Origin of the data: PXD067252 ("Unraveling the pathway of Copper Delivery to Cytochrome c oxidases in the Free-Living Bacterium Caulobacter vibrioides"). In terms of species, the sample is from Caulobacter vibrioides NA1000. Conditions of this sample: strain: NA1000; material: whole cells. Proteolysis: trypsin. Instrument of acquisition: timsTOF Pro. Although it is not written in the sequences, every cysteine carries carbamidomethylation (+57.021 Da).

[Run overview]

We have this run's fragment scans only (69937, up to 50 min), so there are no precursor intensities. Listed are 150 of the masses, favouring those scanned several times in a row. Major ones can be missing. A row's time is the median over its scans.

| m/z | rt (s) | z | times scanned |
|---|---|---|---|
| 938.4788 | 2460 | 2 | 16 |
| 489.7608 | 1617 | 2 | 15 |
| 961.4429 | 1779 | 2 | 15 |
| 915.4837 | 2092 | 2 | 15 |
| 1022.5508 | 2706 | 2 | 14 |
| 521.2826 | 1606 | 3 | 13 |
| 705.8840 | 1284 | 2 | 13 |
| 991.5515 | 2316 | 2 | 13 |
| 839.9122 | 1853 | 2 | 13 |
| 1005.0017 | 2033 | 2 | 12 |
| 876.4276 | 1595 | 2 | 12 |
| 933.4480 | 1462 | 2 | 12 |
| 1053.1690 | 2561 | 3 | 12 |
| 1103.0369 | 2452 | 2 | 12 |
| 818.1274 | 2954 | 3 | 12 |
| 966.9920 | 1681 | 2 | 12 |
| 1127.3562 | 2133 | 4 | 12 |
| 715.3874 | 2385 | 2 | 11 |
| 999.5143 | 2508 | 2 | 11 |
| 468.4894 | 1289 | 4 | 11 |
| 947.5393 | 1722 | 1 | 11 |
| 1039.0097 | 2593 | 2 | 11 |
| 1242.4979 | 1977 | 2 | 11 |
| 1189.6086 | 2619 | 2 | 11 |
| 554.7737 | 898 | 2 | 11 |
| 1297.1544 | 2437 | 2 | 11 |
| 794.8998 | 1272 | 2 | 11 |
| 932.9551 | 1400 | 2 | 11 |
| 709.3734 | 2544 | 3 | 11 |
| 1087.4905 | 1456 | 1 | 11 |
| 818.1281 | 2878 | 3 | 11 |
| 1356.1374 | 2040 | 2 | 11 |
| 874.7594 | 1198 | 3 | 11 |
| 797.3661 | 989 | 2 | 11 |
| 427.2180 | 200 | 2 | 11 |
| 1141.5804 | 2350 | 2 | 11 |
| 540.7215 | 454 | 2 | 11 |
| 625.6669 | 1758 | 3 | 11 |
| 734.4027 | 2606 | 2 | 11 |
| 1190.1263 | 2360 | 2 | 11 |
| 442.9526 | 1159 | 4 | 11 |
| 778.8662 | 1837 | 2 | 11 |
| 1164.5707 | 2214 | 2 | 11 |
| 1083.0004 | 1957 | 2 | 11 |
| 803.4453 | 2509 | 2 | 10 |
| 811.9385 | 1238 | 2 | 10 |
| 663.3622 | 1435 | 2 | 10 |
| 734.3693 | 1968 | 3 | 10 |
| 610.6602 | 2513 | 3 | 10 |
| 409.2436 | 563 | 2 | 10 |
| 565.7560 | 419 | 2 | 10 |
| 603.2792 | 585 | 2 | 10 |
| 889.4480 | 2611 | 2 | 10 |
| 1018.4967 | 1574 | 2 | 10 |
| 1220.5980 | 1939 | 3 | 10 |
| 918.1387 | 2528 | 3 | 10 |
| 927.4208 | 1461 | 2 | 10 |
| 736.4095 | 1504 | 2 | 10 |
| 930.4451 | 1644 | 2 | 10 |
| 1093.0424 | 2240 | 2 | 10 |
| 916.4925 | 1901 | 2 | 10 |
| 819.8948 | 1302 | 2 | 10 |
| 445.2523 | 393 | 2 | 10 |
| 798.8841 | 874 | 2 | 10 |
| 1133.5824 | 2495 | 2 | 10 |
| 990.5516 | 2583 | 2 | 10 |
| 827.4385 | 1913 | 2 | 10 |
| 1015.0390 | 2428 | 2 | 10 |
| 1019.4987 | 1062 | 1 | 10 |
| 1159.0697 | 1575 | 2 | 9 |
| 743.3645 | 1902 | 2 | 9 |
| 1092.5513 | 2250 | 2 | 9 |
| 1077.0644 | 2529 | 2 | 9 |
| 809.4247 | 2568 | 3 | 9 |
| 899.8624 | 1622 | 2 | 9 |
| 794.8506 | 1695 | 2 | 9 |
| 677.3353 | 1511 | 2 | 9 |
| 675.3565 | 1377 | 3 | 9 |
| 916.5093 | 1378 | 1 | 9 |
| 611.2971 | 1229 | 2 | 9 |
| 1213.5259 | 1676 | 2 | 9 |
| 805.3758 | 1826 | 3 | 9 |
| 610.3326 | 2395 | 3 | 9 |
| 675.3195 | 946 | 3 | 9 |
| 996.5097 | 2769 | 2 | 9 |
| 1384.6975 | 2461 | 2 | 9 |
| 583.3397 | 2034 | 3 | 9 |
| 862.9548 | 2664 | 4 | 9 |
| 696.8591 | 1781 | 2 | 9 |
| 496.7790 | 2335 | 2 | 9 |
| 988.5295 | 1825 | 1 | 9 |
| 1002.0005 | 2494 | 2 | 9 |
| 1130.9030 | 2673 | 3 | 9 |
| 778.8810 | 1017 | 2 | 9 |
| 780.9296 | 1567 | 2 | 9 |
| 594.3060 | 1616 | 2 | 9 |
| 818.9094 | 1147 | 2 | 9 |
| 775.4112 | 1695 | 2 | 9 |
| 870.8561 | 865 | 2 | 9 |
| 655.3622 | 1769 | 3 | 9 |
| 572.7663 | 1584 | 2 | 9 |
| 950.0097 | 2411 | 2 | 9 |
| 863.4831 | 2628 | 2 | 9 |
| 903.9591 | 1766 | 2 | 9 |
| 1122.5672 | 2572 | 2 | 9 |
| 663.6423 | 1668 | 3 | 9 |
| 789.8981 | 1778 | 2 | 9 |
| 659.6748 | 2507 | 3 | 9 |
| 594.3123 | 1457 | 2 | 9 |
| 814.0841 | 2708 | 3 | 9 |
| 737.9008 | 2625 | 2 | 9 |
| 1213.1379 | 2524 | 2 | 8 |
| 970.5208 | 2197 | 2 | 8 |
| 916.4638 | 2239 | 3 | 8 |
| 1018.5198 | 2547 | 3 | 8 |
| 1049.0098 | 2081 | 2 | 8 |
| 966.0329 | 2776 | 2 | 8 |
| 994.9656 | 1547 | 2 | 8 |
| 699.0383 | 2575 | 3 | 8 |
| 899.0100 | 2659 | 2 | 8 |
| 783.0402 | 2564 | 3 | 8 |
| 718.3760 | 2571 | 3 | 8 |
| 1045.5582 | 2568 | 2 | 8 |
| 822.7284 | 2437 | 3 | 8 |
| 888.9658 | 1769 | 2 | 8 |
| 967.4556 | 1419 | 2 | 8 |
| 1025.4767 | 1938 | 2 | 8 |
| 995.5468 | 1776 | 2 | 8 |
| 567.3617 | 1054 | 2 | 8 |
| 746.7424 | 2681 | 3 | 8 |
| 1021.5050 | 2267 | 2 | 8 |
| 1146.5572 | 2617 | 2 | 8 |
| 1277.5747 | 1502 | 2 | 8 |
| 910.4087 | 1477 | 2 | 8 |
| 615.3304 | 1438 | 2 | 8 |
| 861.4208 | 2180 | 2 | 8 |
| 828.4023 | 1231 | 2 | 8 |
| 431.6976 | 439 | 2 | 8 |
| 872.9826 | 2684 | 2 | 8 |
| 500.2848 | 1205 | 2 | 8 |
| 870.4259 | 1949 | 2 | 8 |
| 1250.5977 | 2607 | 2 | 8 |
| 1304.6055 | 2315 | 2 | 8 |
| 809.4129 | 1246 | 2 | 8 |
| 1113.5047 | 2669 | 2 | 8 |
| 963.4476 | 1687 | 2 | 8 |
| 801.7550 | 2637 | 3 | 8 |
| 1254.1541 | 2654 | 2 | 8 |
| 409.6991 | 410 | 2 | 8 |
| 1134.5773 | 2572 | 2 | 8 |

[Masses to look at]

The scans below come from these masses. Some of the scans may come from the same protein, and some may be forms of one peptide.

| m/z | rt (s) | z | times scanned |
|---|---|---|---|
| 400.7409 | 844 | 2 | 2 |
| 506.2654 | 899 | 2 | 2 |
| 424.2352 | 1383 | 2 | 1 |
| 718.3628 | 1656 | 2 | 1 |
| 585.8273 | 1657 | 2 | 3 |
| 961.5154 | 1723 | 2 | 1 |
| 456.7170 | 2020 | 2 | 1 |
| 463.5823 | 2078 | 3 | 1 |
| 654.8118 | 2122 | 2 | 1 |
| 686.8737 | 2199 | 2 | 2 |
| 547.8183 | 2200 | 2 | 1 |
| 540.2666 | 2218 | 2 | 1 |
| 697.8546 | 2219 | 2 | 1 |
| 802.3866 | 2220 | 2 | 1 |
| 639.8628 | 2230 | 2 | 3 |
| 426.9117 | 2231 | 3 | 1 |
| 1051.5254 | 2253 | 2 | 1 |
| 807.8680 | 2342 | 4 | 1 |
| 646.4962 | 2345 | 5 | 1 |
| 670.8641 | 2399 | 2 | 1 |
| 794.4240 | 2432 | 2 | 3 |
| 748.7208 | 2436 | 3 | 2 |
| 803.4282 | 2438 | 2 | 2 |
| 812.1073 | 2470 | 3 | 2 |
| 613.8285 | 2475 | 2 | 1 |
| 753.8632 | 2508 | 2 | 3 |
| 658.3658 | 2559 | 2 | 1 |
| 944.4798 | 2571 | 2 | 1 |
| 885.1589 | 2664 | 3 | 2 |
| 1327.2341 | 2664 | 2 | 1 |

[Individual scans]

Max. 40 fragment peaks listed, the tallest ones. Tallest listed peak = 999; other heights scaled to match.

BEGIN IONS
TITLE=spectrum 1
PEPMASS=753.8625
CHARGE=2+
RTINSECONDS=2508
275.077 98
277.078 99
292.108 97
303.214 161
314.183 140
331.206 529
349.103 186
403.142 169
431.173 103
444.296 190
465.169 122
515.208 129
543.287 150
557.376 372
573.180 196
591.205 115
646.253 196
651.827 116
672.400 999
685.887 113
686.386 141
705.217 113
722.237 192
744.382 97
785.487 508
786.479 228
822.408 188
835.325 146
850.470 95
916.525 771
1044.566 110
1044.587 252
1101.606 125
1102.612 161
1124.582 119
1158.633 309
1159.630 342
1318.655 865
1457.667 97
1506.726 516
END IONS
Proposed peptides:
1. GMCGGQMIDLLGVR (99%)
Source protein: Dimethylallyltransferase/geranyltranstransferase (CCNA_02150, A0A0H3C9P5)
Assignments:
314.18,y3-NH3
331.21,y3
349.10,b3
403.14,int CGGQ
444.30,y4
557.38,y5
573.18,b6-H2O
591.21,b6
672.40,y6
705.22,b7-NH3
722.24,b7
785.49,y7
835.33,b8
916.53,y8
1044.59,y9
1101.61,y10
1102.61,y10 isotope
1158.63,y11
1159.63,y11 isotope
1318.66,y12
1506.73,precursor

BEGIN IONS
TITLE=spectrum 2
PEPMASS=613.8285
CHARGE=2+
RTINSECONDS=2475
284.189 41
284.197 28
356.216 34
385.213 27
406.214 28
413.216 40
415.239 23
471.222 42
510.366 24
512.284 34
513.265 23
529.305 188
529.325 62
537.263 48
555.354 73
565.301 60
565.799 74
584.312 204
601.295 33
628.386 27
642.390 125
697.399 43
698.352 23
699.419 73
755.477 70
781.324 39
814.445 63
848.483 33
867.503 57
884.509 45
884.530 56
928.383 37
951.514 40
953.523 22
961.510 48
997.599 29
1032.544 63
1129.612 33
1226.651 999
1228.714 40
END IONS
Proposed peptides:
1. PPAFDAVPTGVR (99%)
Source protein: Aminoacyl peptidase (CCNA_02753, A0A0H3C9W9)
Assignments:
413.22,b4
512.28,y5-NH3
529.31,y5
565.30,y11²⁺
565.80,y11²⁺ isotope
601.30,int PAFDAV
628.39,y6
698.35,b7
699.42,y7
814.45,y8
961.51,y9
1032.54,y10
1129.61,y11
1226.65,precursor

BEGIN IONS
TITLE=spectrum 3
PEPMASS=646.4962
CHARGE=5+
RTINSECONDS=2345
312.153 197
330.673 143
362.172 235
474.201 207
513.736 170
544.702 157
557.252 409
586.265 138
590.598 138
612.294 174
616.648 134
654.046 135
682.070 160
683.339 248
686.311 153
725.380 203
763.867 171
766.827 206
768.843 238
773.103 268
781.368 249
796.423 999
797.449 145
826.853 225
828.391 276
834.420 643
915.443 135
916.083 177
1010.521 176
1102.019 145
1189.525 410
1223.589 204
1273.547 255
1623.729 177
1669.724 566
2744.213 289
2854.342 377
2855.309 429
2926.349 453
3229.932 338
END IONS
Proposed peptides:
1. AACALECIHAYSLVHDDLPAMDDDDVRR (90%)
Source protein: Dimethylallyltransferase/geranyltranstransferase (CCNA_02150, A0A0H3C9P5)
Assignments:
330.67,y5²⁺
474.20,int CALE
513.74,b9²⁺
557.25,y14³⁺
586.27,y10-H2O²⁺
766.83,y13²⁺
826.85,y14-NH3²⁺
1102.02,y19²⁺
1189.53,y10
1669.72,y14
2855.31,y24
2926.35,y25

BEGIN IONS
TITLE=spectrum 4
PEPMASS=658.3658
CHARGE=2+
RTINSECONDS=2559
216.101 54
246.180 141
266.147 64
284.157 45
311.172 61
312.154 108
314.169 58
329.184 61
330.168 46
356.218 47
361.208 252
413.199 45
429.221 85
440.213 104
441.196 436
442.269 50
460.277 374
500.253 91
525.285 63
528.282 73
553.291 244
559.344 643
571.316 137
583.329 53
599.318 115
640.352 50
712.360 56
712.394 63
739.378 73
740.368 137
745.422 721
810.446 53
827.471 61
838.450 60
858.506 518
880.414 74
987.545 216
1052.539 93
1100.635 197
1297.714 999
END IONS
Proposed peptides:
1. QSLELWVVDVK (99%)
Source protein: Aminoacyl peptidase (CCNA_02753, A0A0H3C9W9)
Assignments:
216.10,b2
246.18,y2
311.17,b3-H2O
312.15,b3-NH3
314.17,int VVD
329.18,b3
330.17,int SLE
356.22,int LEL
361.21,y3
440.21,b4-H2O
441.20,b4-NH3
442.27,y4-H2O
460.28,y4
500.25,int WVVD
528.28,int ELWV
553.29,b5-H2O
559.34,y5
571.32,b5
739.38,b6-H2O
740.37,b6-NH3
745.42,y6
838.45,b7-H2O
858.51,y7
987.55,y8
1052.54,b9-H2O
1100.64,y9

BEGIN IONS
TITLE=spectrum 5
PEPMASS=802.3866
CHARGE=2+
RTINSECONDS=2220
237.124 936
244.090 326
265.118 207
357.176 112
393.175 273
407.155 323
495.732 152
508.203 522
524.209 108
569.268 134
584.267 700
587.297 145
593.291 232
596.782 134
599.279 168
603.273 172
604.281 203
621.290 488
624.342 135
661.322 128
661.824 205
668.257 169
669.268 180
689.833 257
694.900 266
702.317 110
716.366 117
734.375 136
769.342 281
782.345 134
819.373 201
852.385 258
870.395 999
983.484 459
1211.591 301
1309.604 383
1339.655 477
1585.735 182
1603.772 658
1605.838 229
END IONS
Proposed peptides:
1. TYQDLLTNAHDEAL (99%)
Source protein: Aminoacyl peptidase (CCNA_02753, A0A0H3C9W9)
Assignments:
237.12,a2
265.12,b2
357.18,int QDL
393.18,b3
407.16,int YQD
508.20,b4
584.27,y5
593.29,a5
603.27,b5-H2O
621.29,b5
661.32,y12-H2O²⁺
661.82,y12-NH3²⁺
716.37,b6-H2O
734.38,b6
769.34,y7
852.39,y8-H2O
870.40,y8
983.48,y9
1211.59,y11
1339.66,y12

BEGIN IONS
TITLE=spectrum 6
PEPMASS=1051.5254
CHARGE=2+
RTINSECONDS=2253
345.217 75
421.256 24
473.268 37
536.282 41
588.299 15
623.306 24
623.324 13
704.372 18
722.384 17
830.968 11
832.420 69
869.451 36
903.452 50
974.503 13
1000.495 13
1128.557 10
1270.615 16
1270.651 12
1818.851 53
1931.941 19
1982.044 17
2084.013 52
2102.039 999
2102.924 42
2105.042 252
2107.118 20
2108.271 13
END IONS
Proposed peptides:
1. VAIHDSVFMQAAPFDGAPTK (99%)
Source protein: Aminoacyl peptidase (CCNA_02753, A0A0H3C9W9)
Assignments:
345.22,y3
421.26,b4
473.27,y5
536.28,b5
588.30,y6
623.31,b6
704.37,b7-H2O
722.38,b7
832.42,y8
869.45,b8
903.45,y9
974.50,y10
1000.50,b9
1128.56,b10
1270.62,b12
1818.85,y17
1931.94,y18
2102.04,precursor

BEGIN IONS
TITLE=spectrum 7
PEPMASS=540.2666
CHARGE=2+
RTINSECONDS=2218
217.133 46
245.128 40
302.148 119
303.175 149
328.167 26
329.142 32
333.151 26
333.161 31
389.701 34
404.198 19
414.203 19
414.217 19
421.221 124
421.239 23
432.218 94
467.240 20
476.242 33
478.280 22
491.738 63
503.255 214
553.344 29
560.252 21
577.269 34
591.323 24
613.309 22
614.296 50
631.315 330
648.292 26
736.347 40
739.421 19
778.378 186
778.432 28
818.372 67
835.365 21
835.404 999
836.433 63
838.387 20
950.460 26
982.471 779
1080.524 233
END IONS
Proposed peptides:
1. PFGFQAEQR (99%)
Source protein: Aminoacyl peptidase (CCNA_02753, A0A0H3C9W9)
Assignments:
217.13,a2
245.13,b2
302.15,b3
303.18,y2
329.14,int QAE
414.20,y3-H2O
432.22,y3
491.74,y8²⁺
503.26,y4
560.25,b5-NH3
577.27,b5
613.31,y5-H2O
614.30,y5-NH3
631.32,y5
778.38,y6
818.37,y7-NH3
835.40,y7
982.47,y8

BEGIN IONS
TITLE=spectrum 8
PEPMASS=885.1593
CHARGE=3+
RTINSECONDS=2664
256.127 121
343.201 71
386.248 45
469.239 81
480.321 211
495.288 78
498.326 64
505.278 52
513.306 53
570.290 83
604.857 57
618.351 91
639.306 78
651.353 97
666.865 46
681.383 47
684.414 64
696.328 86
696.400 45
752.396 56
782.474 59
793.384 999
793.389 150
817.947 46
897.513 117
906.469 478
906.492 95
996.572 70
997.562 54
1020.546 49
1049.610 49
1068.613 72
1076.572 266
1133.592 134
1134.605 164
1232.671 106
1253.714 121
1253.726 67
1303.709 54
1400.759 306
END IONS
Proposed peptides:
1. IIATVGQVDVAVSPAVGGIIPGYETAR (99%)
Source protein: Orotate phosphoribosyltransferase (pyrE, B8H621)
Assignments:
256.13,int SPA
480.32,b5-H2O
498.33,b5
639.31,y5
696.33,y6
782.47,b8
793.38,y7
897.51,b9
906.47,y8
996.57,b10
1049.61,b11-H2O
1076.57,y10
1133.59,y11
1134.61,y11 isotope
1232.67,y12
1253.71,b13
1303.71,y13
1400.76,y14

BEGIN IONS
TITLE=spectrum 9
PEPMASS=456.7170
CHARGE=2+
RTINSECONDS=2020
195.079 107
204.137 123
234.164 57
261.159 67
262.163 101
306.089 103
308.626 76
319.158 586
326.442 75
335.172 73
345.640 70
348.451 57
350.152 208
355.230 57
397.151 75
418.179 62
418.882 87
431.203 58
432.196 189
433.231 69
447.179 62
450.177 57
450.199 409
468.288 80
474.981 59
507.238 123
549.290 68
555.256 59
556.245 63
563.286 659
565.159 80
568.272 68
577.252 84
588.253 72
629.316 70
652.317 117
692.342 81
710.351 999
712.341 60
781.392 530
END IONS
Proposed peptides:
1. MAFIMDGK (99%)
Source protein: Aminoacyl peptidase (CCNA_02753, A0A0H3C9W9)
Assignments:
204.14,y2
261.16,int FI
319.16,y3
350.15,b3
432.20,y4-H2O
450.20,y4
563.29,y5
692.34,y6-H2O
710.35,y6
781.39,y7

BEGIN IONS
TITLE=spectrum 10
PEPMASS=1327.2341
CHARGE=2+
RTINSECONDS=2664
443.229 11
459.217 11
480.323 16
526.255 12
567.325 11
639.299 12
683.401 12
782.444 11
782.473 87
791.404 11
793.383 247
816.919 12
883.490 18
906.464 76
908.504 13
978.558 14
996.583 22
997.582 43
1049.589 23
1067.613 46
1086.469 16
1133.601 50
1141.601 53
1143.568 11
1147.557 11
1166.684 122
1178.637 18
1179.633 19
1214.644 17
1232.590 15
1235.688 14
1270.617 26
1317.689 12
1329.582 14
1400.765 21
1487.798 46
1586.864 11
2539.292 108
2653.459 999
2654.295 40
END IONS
The same neutral mass as scan 8, in a different charge state and at about the same time. Recurring here: scan 8's b8, b10, y5, y7, y8, y11 and y14.
Proposed peptides:
1. IIATVGQVDVAVSPAVGGIIPGYETAR (90%)
Source protein: Orotate phosphoribosyltransferase (pyrE, B8H621)
Assignments:
459.22,y4-NH3
480.32,b5-H2O
639.30,y5
683.40,b7
782.47,b8
793.38,y7
906.46,y8
978.56,b10-H2O
996.58,b10
1049.59,b11-H2O
1067.61,b11
1133.60,y11
1166.68,b12
1178.64,y24²⁺
1214.64,y12-H2O
1235.69,b13-H2O
1400.77,y14
1487.80,y15
1586.86,y16
2653.46,precursor

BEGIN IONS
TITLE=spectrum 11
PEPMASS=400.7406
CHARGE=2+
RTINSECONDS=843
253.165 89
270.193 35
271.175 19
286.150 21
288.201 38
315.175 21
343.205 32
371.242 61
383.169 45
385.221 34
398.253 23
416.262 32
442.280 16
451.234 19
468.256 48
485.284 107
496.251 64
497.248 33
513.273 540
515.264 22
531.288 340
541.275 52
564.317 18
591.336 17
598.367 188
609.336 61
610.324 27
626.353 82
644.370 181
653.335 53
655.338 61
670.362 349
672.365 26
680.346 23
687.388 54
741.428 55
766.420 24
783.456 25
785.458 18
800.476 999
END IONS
Proposed peptides:
1. LRGADLR (60%)
2. LRDAGLR (20%)
3. another sequence or form (20%)
Assignments (best match):
253.17,b2-NH3
270.19,b2
271.18,y2-NH3
288.20,y2
385.22,y3-H2O
398.25,b4
485.28,a5
496.25,b5-NH3
513.27,b5
531.29,y5
598.37,a6
609.34,b6-NH3
626.35,b6
670.36,y6-NH3
687.39,y6
800.48,precursor

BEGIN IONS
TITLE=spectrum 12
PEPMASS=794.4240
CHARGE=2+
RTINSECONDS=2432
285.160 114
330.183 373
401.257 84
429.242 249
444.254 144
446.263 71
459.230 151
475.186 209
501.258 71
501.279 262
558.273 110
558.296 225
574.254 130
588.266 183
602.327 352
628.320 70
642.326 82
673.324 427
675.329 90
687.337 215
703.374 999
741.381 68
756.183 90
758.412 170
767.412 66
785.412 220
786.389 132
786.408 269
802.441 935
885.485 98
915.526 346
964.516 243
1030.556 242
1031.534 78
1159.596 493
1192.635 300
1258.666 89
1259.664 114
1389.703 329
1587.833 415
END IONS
Proposed peptides:
1. VVMVEDIVTTGLS[Dehydrated]SR (45%)
2. VVMVEDIVTTGLSS[Dehydrated]R (45%)
3. another sequence or form (10%)
Source protein: Orotate phosphoribosyltransferase (pyrE, B8H621)
Assignments (best match):
330.18,b3
444.25,y4
459.23,int VMVE
475.19,int MVED
501.28,y5
558.30,b5
602.33,y6
673.32,b6
703.37,y7
758.41,a7
785.41,precursor-H2O²⁺
786.41,b7
802.44,y8
915.53,y9
1030.56,y10
1159.60,y11
1258.67,y12
1259.66,y12 isotope
1389.70,y13
1587.83,precursor

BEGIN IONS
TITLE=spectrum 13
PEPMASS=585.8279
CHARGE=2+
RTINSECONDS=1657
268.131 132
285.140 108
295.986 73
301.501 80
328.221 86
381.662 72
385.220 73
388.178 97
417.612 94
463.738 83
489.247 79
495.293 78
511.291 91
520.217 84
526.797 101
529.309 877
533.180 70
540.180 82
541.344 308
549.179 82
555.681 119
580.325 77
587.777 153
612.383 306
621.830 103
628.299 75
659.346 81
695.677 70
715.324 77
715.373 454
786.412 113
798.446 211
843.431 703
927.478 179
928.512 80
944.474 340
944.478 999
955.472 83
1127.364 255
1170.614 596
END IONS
Proposed peptides:
1. LITGAGEPLSGR (90%)
Source protein: Molybdopterin-synthase adenylyltransferase (moeB, A0A0H3CDC0)
Assignments:
328.22,b3
463.74,y10-H2O²⁺
495.29,b6-H2O
529.31,y5
715.37,y7
786.41,y8
843.43,y9
944.48,y10

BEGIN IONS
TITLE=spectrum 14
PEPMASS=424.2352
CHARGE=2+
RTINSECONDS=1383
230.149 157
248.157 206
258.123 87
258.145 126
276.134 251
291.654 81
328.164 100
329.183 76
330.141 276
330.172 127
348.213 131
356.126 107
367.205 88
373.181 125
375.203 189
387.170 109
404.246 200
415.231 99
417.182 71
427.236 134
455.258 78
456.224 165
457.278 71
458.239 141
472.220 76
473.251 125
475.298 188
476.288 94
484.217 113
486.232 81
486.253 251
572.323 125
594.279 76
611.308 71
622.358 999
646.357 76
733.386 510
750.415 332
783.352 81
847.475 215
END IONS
Proposed peptides:
1. PQFAGVTK (95%)
Source protein: Aminoacyl peptidase (CCNA_02753, A0A0H3C9W9)
Assignments:
230.15,y2-H2O
248.16,y2
367.21,y7-NH3²⁺
373.18,b3
404.25,y4
415.23,precursor-H2O²⁺
457.28,y5-H2O
484.22,b5-NH3
622.36,y6
733.39,y7-NH3
750.42,y7

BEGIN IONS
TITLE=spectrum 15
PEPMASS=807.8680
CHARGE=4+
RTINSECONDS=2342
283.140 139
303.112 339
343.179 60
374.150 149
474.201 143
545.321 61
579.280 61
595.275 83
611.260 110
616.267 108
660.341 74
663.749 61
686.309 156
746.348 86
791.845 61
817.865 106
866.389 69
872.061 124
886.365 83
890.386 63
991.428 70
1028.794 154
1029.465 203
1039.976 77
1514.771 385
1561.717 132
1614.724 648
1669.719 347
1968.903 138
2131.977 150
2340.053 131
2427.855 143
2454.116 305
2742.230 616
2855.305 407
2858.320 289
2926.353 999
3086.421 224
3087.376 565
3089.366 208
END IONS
The same neutral mass as scan 3, in a different charge state and at about the same time. The peaks in common include scan 3's y14, y24 and y25.
Proposed peptides:
1. AACALECIHAYSLVHDDLPAMDDDDVRR (99%)
Source protein: Dimethylallyltransferase/geranyltranstransferase (CCNA_02150, A0A0H3C9P5)
Assignments:
303.11,b3
374.15,b4
474.20,int CALE
545.32,y4
595.28,y10²⁺
616.27,b6
660.34,y5
890.39,y7
1029.47,y26³⁺
1614.72,precursor²⁺
1669.72,y14
1968.90,y17
2131.98,y18
2340.05,y20
2454.12,b22
2742.23,y23
2855.31,y24
2926.35,y25
3086.42,y26

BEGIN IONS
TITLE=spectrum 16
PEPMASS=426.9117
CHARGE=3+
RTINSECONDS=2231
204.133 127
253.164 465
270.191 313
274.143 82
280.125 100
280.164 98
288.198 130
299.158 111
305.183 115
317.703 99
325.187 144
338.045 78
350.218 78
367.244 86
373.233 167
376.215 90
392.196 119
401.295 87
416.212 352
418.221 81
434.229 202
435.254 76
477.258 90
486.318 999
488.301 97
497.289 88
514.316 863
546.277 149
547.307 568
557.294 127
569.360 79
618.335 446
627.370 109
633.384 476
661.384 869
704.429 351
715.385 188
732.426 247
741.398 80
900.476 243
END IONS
Proposed peptides:
1. LRPFFALETGK (99%)
Source protein: Dimethylallyltransferase/geranyltranstransferase (CCNA_02150, A0A0H3C9P5)
Assignments:
204.13,y2
253.16,b2-NH3
270.19,b2
305.18,y3
350.22,b3-NH3
367.24,b3
392.20,int PFF
416.21,y4-H2O
434.23,y4
486.32,a4
497.29,b4-NH3
514.32,b4
547.31,y5
618.34,y6
633.38,a5
661.38,b5
704.43,a6
715.39,b6-NH3
732.43,b6

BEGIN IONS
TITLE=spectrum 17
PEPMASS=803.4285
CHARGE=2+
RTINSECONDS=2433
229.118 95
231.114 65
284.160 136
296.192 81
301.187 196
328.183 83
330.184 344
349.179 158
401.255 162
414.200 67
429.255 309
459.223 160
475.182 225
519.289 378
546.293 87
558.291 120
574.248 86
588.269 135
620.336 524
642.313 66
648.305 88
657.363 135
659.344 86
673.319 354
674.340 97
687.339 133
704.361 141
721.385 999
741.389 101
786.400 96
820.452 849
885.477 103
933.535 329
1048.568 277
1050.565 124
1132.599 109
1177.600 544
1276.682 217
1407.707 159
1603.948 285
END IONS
Proposed peptides:
1. VVMVEDIVTTGLSSR (99%)
Source protein: Orotate phosphoribosyltransferase (pyrE, B8H621)
Assignments:
229.12,int VE
330.18,b3
349.18,y3
401.26,a4
429.26,b4
475.18,int MVED
519.29,y5
558.29,b5
620.34,y6
673.32,b6
704.36,y13²⁺
721.39,y7
786.40,b7
820.45,y8
885.48,b8
933.54,y9
1048.57,y10
1177.60,y11
1276.68,y12
1407.71,y13

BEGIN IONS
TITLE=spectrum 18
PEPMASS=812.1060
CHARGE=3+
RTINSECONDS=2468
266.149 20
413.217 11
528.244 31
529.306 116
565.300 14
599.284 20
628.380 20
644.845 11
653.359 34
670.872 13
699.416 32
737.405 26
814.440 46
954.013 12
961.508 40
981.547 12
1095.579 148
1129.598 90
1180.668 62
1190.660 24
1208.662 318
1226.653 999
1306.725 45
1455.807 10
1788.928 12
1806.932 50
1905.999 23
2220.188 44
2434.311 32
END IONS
Against scan 2, this peptide measures about 1207.65 Da heavier. Recurring here: that scan's y5, y6, y7, y8, y9, y11 and y11²⁺. Moved by the same mass: scan 2's b7 to 1906.00 (b18 here).
Proposed peptides:
1. TLVDRPLADNLPPAFDAVPTGVR (90%)
Source protein: Aminoacyl peptidase (CCNA_02753, A0A0H3C9W9)
Assignments:
266.15,int PPA
413.22,int PPAF
528.24,int PPAFD
529.31,y5
565.30,y11²⁺
599.28,int PPAFDA
628.38,y6
644.85,b12-NH3²⁺
653.36,b12²⁺
699.42,y7
737.41,b14²⁺
814.44,y8
961.51,y9
1095.58,b10
1129.60,y11
1180.67,a11
1190.66,b11-H2O
1208.66,b11
1226.65,y12
1455.81,b14-H2O
1788.93,b17-H2O
1806.93,b17
1906.00,b18
2220.19,y21
2434.31,precursor

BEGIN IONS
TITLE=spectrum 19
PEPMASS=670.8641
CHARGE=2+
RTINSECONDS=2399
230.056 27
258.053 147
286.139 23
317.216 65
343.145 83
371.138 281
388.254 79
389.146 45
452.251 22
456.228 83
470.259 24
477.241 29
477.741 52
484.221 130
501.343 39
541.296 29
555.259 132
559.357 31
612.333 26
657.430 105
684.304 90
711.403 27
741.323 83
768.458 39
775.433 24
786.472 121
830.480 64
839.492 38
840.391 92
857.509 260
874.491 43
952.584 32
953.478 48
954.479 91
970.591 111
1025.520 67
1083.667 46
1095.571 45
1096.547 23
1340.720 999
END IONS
Proposed peptides: no reliable match

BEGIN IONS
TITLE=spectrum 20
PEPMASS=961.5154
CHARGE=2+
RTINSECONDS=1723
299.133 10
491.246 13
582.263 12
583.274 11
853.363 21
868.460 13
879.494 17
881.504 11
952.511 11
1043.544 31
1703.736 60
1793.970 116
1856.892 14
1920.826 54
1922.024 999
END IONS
Proposed peptides:
1. GAPPVKDLTPSGPTIQESK (60%)
2. another sequence or form (40%)
Source protein: Aminoacyl peptidase (CCNA_02753, A0A0H3C9W9), if the peptide is right
Assignments:
491.25,y4
879.49,b9
952.51,precursor-H2O²⁺
1043.54,y10
1793.97,y17
1922.02,precursor

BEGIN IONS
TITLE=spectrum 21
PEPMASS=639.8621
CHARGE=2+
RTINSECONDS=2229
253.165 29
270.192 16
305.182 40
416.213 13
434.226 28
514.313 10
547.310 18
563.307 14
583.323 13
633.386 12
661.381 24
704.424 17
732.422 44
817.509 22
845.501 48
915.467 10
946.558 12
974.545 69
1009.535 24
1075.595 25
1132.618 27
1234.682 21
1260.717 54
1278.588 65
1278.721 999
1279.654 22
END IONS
Same neutral mass as scan 16, at another charge and at about the same time. Recurring here: that scan's b2, b4, b5, b6, y3, y4 and y5.
Proposed peptides:
1. LRPFFALETGK (99%)
Source protein: Dimethylallyltransferase/geranyltranstransferase (CCNA_02150, A0A0H3C9P5)
Assignments:
253.17,b2-NH3
270.19,b2
305.18,y3
416.21,y4-H2O
434.23,y4
514.31,b4
547.31,y5
583.32,y10²⁺
633.39,a5
661.38,b5
704.42,a6
732.42,b6
817.51,a7
845.50,b7
974.55,b8
1009.54,y9
1075.60,b9
1132.62,b10
1278.72,precursor

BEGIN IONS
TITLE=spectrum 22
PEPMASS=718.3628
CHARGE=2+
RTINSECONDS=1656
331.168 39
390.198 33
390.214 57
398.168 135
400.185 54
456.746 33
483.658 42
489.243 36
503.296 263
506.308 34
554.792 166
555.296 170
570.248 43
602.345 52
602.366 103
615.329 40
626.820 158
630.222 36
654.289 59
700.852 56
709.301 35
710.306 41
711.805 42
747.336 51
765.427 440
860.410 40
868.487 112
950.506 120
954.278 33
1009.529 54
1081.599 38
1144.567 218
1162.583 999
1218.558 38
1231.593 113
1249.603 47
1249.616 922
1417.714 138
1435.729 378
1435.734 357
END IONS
Proposed peptides:
1. SVSPDGQYVLTNR (99%)
Source protein: Aminoacyl peptidase (CCNA_02753, A0A0H3C9W9)
Assignments:
390.21,y3
398.17,int PDGQ
503.30,y4
602.37,y5
765.43,y6
950.51,y8
1144.57,y10-H2O
1162.58,y10
1231.59,y11-H2O
1249.62,y11
1435.73,precursor

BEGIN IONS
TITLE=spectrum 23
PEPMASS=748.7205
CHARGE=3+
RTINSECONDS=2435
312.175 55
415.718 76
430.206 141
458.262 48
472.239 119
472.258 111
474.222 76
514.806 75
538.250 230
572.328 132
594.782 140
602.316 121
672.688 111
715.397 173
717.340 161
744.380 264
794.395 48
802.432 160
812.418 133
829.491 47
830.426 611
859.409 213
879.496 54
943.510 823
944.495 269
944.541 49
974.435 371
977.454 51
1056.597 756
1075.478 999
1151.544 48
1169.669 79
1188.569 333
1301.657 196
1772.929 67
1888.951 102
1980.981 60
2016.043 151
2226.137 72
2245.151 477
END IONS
Proposed peptides:
1. LDKDTSGLILITDDGDFLHR (99%)
Source protein: Pseudouridine synthase (CCNA_01915, A0A0H3C9F0)
Assignments:
312.18,y2
415.72,b8²⁺
430.21,y7²⁺
472.24,b4
472.26,b9²⁺
538.25,y9²⁺
572.33,y4
594.78,y10²⁺
672.69,y18³⁺
717.34,b7
744.38,y6
802.43,a8
812.42,b8-H2O
830.43,b8
859.41,y7
943.51,b9
974.44,y8
1056.60,b10
1075.48,y9
1169.67,b11
1188.57,y10
1301.66,y11
1772.93,y16
2016.04,y18

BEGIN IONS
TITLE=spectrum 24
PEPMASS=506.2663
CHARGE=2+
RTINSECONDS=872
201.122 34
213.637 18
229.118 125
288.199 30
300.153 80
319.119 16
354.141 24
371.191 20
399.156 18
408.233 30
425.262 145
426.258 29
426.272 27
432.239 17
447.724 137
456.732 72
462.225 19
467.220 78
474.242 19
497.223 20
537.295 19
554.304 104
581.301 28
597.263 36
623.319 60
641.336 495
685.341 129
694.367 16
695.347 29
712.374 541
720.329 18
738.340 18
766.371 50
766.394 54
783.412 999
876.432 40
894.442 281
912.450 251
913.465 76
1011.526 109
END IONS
Proposed peptides:
1. VEAASEHLR (99%)
Source protein: Molybdopterin-synthase adenylyltransferase (moeB, A0A0H3CDC0)
Assignments:
201.12,a2
229.12,b2
288.20,y2
300.15,b3
354.14,int SEH
371.19,b4
408.23,y3-NH3
425.26,y3
447.72,y8-H2O²⁺
456.73,y8²⁺
554.30,y4
623.32,y5-H2O
641.34,y5
694.37,y6-H2O
695.35,y6-NH3
712.37,y6
766.39,y7-NH3
783.41,y7
894.44,y8-H2O
912.45,y8
1011.53,precursor

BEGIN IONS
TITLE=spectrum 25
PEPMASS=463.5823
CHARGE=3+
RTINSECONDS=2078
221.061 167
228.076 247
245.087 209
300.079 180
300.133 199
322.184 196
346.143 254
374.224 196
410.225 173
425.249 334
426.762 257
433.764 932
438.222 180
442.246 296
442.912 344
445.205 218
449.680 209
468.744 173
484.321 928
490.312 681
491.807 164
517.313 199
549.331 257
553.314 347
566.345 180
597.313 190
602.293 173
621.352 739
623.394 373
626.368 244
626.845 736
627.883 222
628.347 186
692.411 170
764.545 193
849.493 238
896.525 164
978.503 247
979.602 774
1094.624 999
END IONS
Proposed peptides:
1. M[Oxidation]FDLPERPVLR (99%)
Source protein: Dimethylallyltransferase/geranyltranstransferase (CCNA_02150, A0A0H3C9P5)
Assignments:
425.25,y7-NH3²⁺
433.76,y7²⁺
442.25,precursor-CH4SO³⁺
484.32,y4
490.31,y8²⁺
621.35,y10²⁺
623.39,y5-NH3
692.41,int PERPVL
849.49,y7-NH3
979.60,y8
1094.62,y9

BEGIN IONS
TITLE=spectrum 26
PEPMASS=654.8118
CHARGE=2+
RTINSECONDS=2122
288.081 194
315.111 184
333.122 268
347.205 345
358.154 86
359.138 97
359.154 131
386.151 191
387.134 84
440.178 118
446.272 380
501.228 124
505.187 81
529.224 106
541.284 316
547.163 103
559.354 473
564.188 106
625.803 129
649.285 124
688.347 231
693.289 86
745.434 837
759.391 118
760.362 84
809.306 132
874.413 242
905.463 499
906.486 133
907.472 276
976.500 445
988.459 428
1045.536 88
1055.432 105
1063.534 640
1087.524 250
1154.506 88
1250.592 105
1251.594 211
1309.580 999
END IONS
Proposed peptides:
1. MNSACWLVTAR (99%)
Source protein: Methyltransferase (CCNA_03610, A0A0H3CDJ7)
Assignments:
315.11,b3-H2O
333.12,b3
347.21,y3
386.15,b4-H2O
387.13,b4-NH3
446.27,y4
505.19,int SACW
547.16,b5-NH3
559.35,y5
564.19,b5
745.43,y6
905.46,y7
976.50,y8
1063.53,y9
Likely also present: ALAANGDVYVNDAFSAAHR (3+, m/z 654.65): y5 541.28, y6 688.35, y7 759.39, y8 874.41, y9 988.46, y10 1087.52, y11 1250.59

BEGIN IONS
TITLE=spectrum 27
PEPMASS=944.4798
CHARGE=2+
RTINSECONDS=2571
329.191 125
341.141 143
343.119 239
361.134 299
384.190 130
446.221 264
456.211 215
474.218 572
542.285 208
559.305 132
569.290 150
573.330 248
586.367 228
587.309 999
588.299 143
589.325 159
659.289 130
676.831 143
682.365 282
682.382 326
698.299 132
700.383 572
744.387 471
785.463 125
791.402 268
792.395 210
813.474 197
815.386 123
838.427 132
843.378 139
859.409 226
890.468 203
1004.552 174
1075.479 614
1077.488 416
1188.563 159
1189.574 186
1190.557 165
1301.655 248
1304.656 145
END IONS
Against scan 23, this peptide measures about 356.19 Da lighter. The peaks in common include that scan's y6, y7, y9, y10 and y11. Moved by the same mass: that scan's b9 to 587.31 (b6 here), b11 to 813.47 (b8 here).
Proposed peptides:
1. DTSGLILITDDGDFLHR (90%)
Source protein: Pseudouridine synthase (CCNA_01915, A0A0H3C9F0)
Assignments:
343.12,b4-H2O
361.13,b4
456.21,b5-H2O
474.22,b5
569.29,b6-H2O
587.31,b6
682.38,b7-H2O
700.38,b7
744.39,y6
813.47,b8
859.41,y7
1075.48,y9
1188.56,y10
1189.57,y10 isotope
1301.66,y11
Likely also present: IEVDSDGVALVTFDVPGR (2+, m/z 944.99): y3 329.19, b6 659.29, y7 791.40, y8 890.47

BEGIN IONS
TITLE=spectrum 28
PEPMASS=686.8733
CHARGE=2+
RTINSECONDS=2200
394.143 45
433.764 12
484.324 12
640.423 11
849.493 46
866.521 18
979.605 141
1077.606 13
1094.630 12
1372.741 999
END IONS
Compared with scan 25, the neutral mass is about 15.99 Da lighter. Recurring here: that scan's y4, y7²⁺, y8 and y9.
Proposed peptides:
1. MFDLPERPVLR (99%)
Source protein: Dimethylallyltransferase/geranyltranstransferase (CCNA_02150, A0A0H3C9P5)
Assignments:
394.14,b3
433.76,y7²⁺
484.32,y4
640.42,y5
849.49,y7-NH3
866.52,y7
979.61,y8
1077.61,y9-NH3
1094.63,y9
1372.74,precursor

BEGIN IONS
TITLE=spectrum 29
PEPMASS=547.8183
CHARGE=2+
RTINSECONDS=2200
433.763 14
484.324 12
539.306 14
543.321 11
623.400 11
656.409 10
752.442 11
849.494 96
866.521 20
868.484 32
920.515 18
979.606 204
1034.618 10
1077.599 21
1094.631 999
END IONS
Relative to scan 28, the neutral mass is about 278.11 Da lighter. Recurring here: that scan's y4, y7, y7²⁺ and y8.
Proposed peptides:
1. DLPERPVLR (99%)
Source protein: Dimethylallyltransferase/geranyltranstransferase (CCNA_02150, A0A0H3C9P5)
Assignments:
433.76,y7²⁺
484.32,y4
539.31,precursor-NH3²⁺
623.40,y5-NH3
752.44,y6-NH3
849.49,y7-NH3
866.52,y7
920.52,b8
979.61,y8
1094.63,precursor

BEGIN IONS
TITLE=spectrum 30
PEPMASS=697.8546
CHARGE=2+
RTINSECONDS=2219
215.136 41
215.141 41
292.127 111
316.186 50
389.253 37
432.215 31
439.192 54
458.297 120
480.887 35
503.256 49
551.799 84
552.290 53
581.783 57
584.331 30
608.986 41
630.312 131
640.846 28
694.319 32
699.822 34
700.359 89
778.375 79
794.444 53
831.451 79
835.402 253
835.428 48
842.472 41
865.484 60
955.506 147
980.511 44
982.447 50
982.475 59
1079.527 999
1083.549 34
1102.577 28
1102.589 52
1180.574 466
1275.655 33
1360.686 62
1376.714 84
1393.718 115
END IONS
Compared with scan 7, this peptide measures about 315.18 Da heavier. The peaks in common include scan 7's y3, y4, y6, y7 and y8.
Proposed peptides:
1. TLTPFGFQAEQR (99%)
Source protein: Aminoacyl peptidase (CCNA_02753, A0A0H3C9W9)
Assignments:
215.14,b2
316.19,b3
432.22,y3
503.26,y4
581.78,y10-H2O²⁺
778.38,y6
835.40,y7
982.48,y8
1079.53,y9
1180.57,y10
1275.66,y11-H2O

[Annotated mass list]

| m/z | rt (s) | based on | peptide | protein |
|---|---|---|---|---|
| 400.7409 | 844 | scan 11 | LRGADLR (uncertain) | - |
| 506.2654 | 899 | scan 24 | VEAASEHLR | moeB |
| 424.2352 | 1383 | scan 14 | PQFAGVTK | Aminoacyl peptidase (A0A0H3C9W9) |
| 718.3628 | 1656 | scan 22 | SVSPDGQYVLTNR | Aminoacyl peptidase (A0A0H3C9W9) |
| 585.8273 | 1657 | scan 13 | LITGAGEPLSGR | moeB |
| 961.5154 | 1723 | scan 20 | GAPPVKDLTPSGPTIQESK (uncertain) | Aminoacyl peptidase (A0A0H3C9W9), if the peptide is right |
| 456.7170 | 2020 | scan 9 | MAFIMDGK | Aminoacyl peptidase (A0A0H3C9W9) |
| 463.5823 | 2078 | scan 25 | M[Oxidation]FDLPERPVLR | Dimethylallyltransferase/geranyltranstransferase (A0A0H3C9P5) |
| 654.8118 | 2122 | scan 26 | MNSACWLVTAR | Methyltransferase (A0A0H3CDJ7) |
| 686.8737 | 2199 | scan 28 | MFDLPERPVLR | Dimethylallyltransferase/geranyltranstransferase (A0A0H3C9P5) |
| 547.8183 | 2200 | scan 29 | DLPERPVLR | Dimethylallyltransferase/geranyltranstransferase (A0A0H3C9P5) |
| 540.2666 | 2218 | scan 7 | PFGFQAEQR | Aminoacyl peptidase (A0A0H3C9W9) |
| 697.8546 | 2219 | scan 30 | TLTPFGFQAEQR | Aminoacyl peptidase (A0A0H3C9W9) |
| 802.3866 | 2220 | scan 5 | TYQDLLTNAHDEAL | Aminoacyl peptidase (A0A0H3C9W9) |
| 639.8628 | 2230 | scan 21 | LRPFFALETGK | Dimethylallyltransferase/geranyltranstransferase (A0A0H3C9P5) |
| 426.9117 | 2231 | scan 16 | LRPFFALETGK | Dimethylallyltransferase/geranyltranstransferase (A0A0H3C9P5) |
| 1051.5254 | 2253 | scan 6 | VAIHDSVFMQAAPFDGAPTK | Aminoacyl peptidase (A0A0H3C9W9) |
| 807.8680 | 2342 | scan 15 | AACALECIHAYSLVHDDLPAMDDDDVRR | Dimethylallyltransferase/geranyltranstransferase (A0A0H3C9P5) |
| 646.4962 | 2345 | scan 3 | AACALECIHAYSLVHDDLPAMDDDDVRR | Dimethylallyltransferase/geranyltranstransferase (A0A0H3C9P5) |
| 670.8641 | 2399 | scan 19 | no label | - |
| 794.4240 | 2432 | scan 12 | VVMVEDIVTTGLS[Dehydrated]SR (site uncertain) | pyrE |
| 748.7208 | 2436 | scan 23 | LDKDTSGLILITDDGDFLHR | Pseudouridine synthase (A0A0H3C9F0) |
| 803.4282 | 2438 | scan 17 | VVMVEDIVTTGLSSR | pyrE |
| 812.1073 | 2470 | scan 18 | TLVDRPLADNLPPAFDAVPTGVR | Aminoacyl peptidase (A0A0H3C9W9) |
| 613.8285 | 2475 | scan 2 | PPAFDAVPTGVR | Aminoacyl peptidase (A0A0H3C9W9) |
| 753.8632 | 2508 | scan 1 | GMCGGQMIDLLGVR | Dimethylallyltransferase/geranyltranstransferase (A0A0H3C9P5) |
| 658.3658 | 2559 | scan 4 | QSLELWVVDVK | Aminoacyl peptidase (A0A0H3C9W9) |
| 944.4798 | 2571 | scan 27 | DTSGLILITDDGDFLHR | Pseudouridine synthase (A0A0H3C9F0) |
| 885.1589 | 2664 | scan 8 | IIATVGQVDVAVSPAVGGIIPGYETAR | pyrE |
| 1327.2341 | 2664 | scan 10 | IIATVGQVDVAVSPAVGGIIPGYETAR | pyrE |

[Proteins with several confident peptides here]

- Scans 1, 3, 15, 16, 21, 25, 28 and 29: 5 peptides of Dimethylallyltransferase/geranyltranstransferase (CCNA_02150, A0A0H3C9P5). These scans cover residues 48-97 and 153-166 of its 294 residues.
- Scans 2, 4, 5, 6, 7, 9, 14, 18, 22 and 30: 10 peptides of Aminoacyl peptidase (CCNA_02753, A0A0H3C9W9). These scans cover residues 138-156, 221-234, 266-278, 308-330, 357-376, 545-552 and 709-720 of its 819 residues. Scan 20 may belong here too.
- Scans 8, 10, 12 and 17: 2 peptides of Orotate phosphoribosyltransferase (pyrE, B8H621). These scans cover residues 56-82 and 112-126 of its 194 residues.
- Scans 13 and 24: 2 peptides of Molybdopterin-synthase adenylyltransferase (moeB, A0A0H3CDC0). These scans cover residues 86-94 and 207-218 of its 245 residues.
- Scans 23 and 27: 2 peptides of Pseudouridine synthase (CCNA_01915, A0A0H3C9F0). These scans cover residues 112-131 of its 246 residues.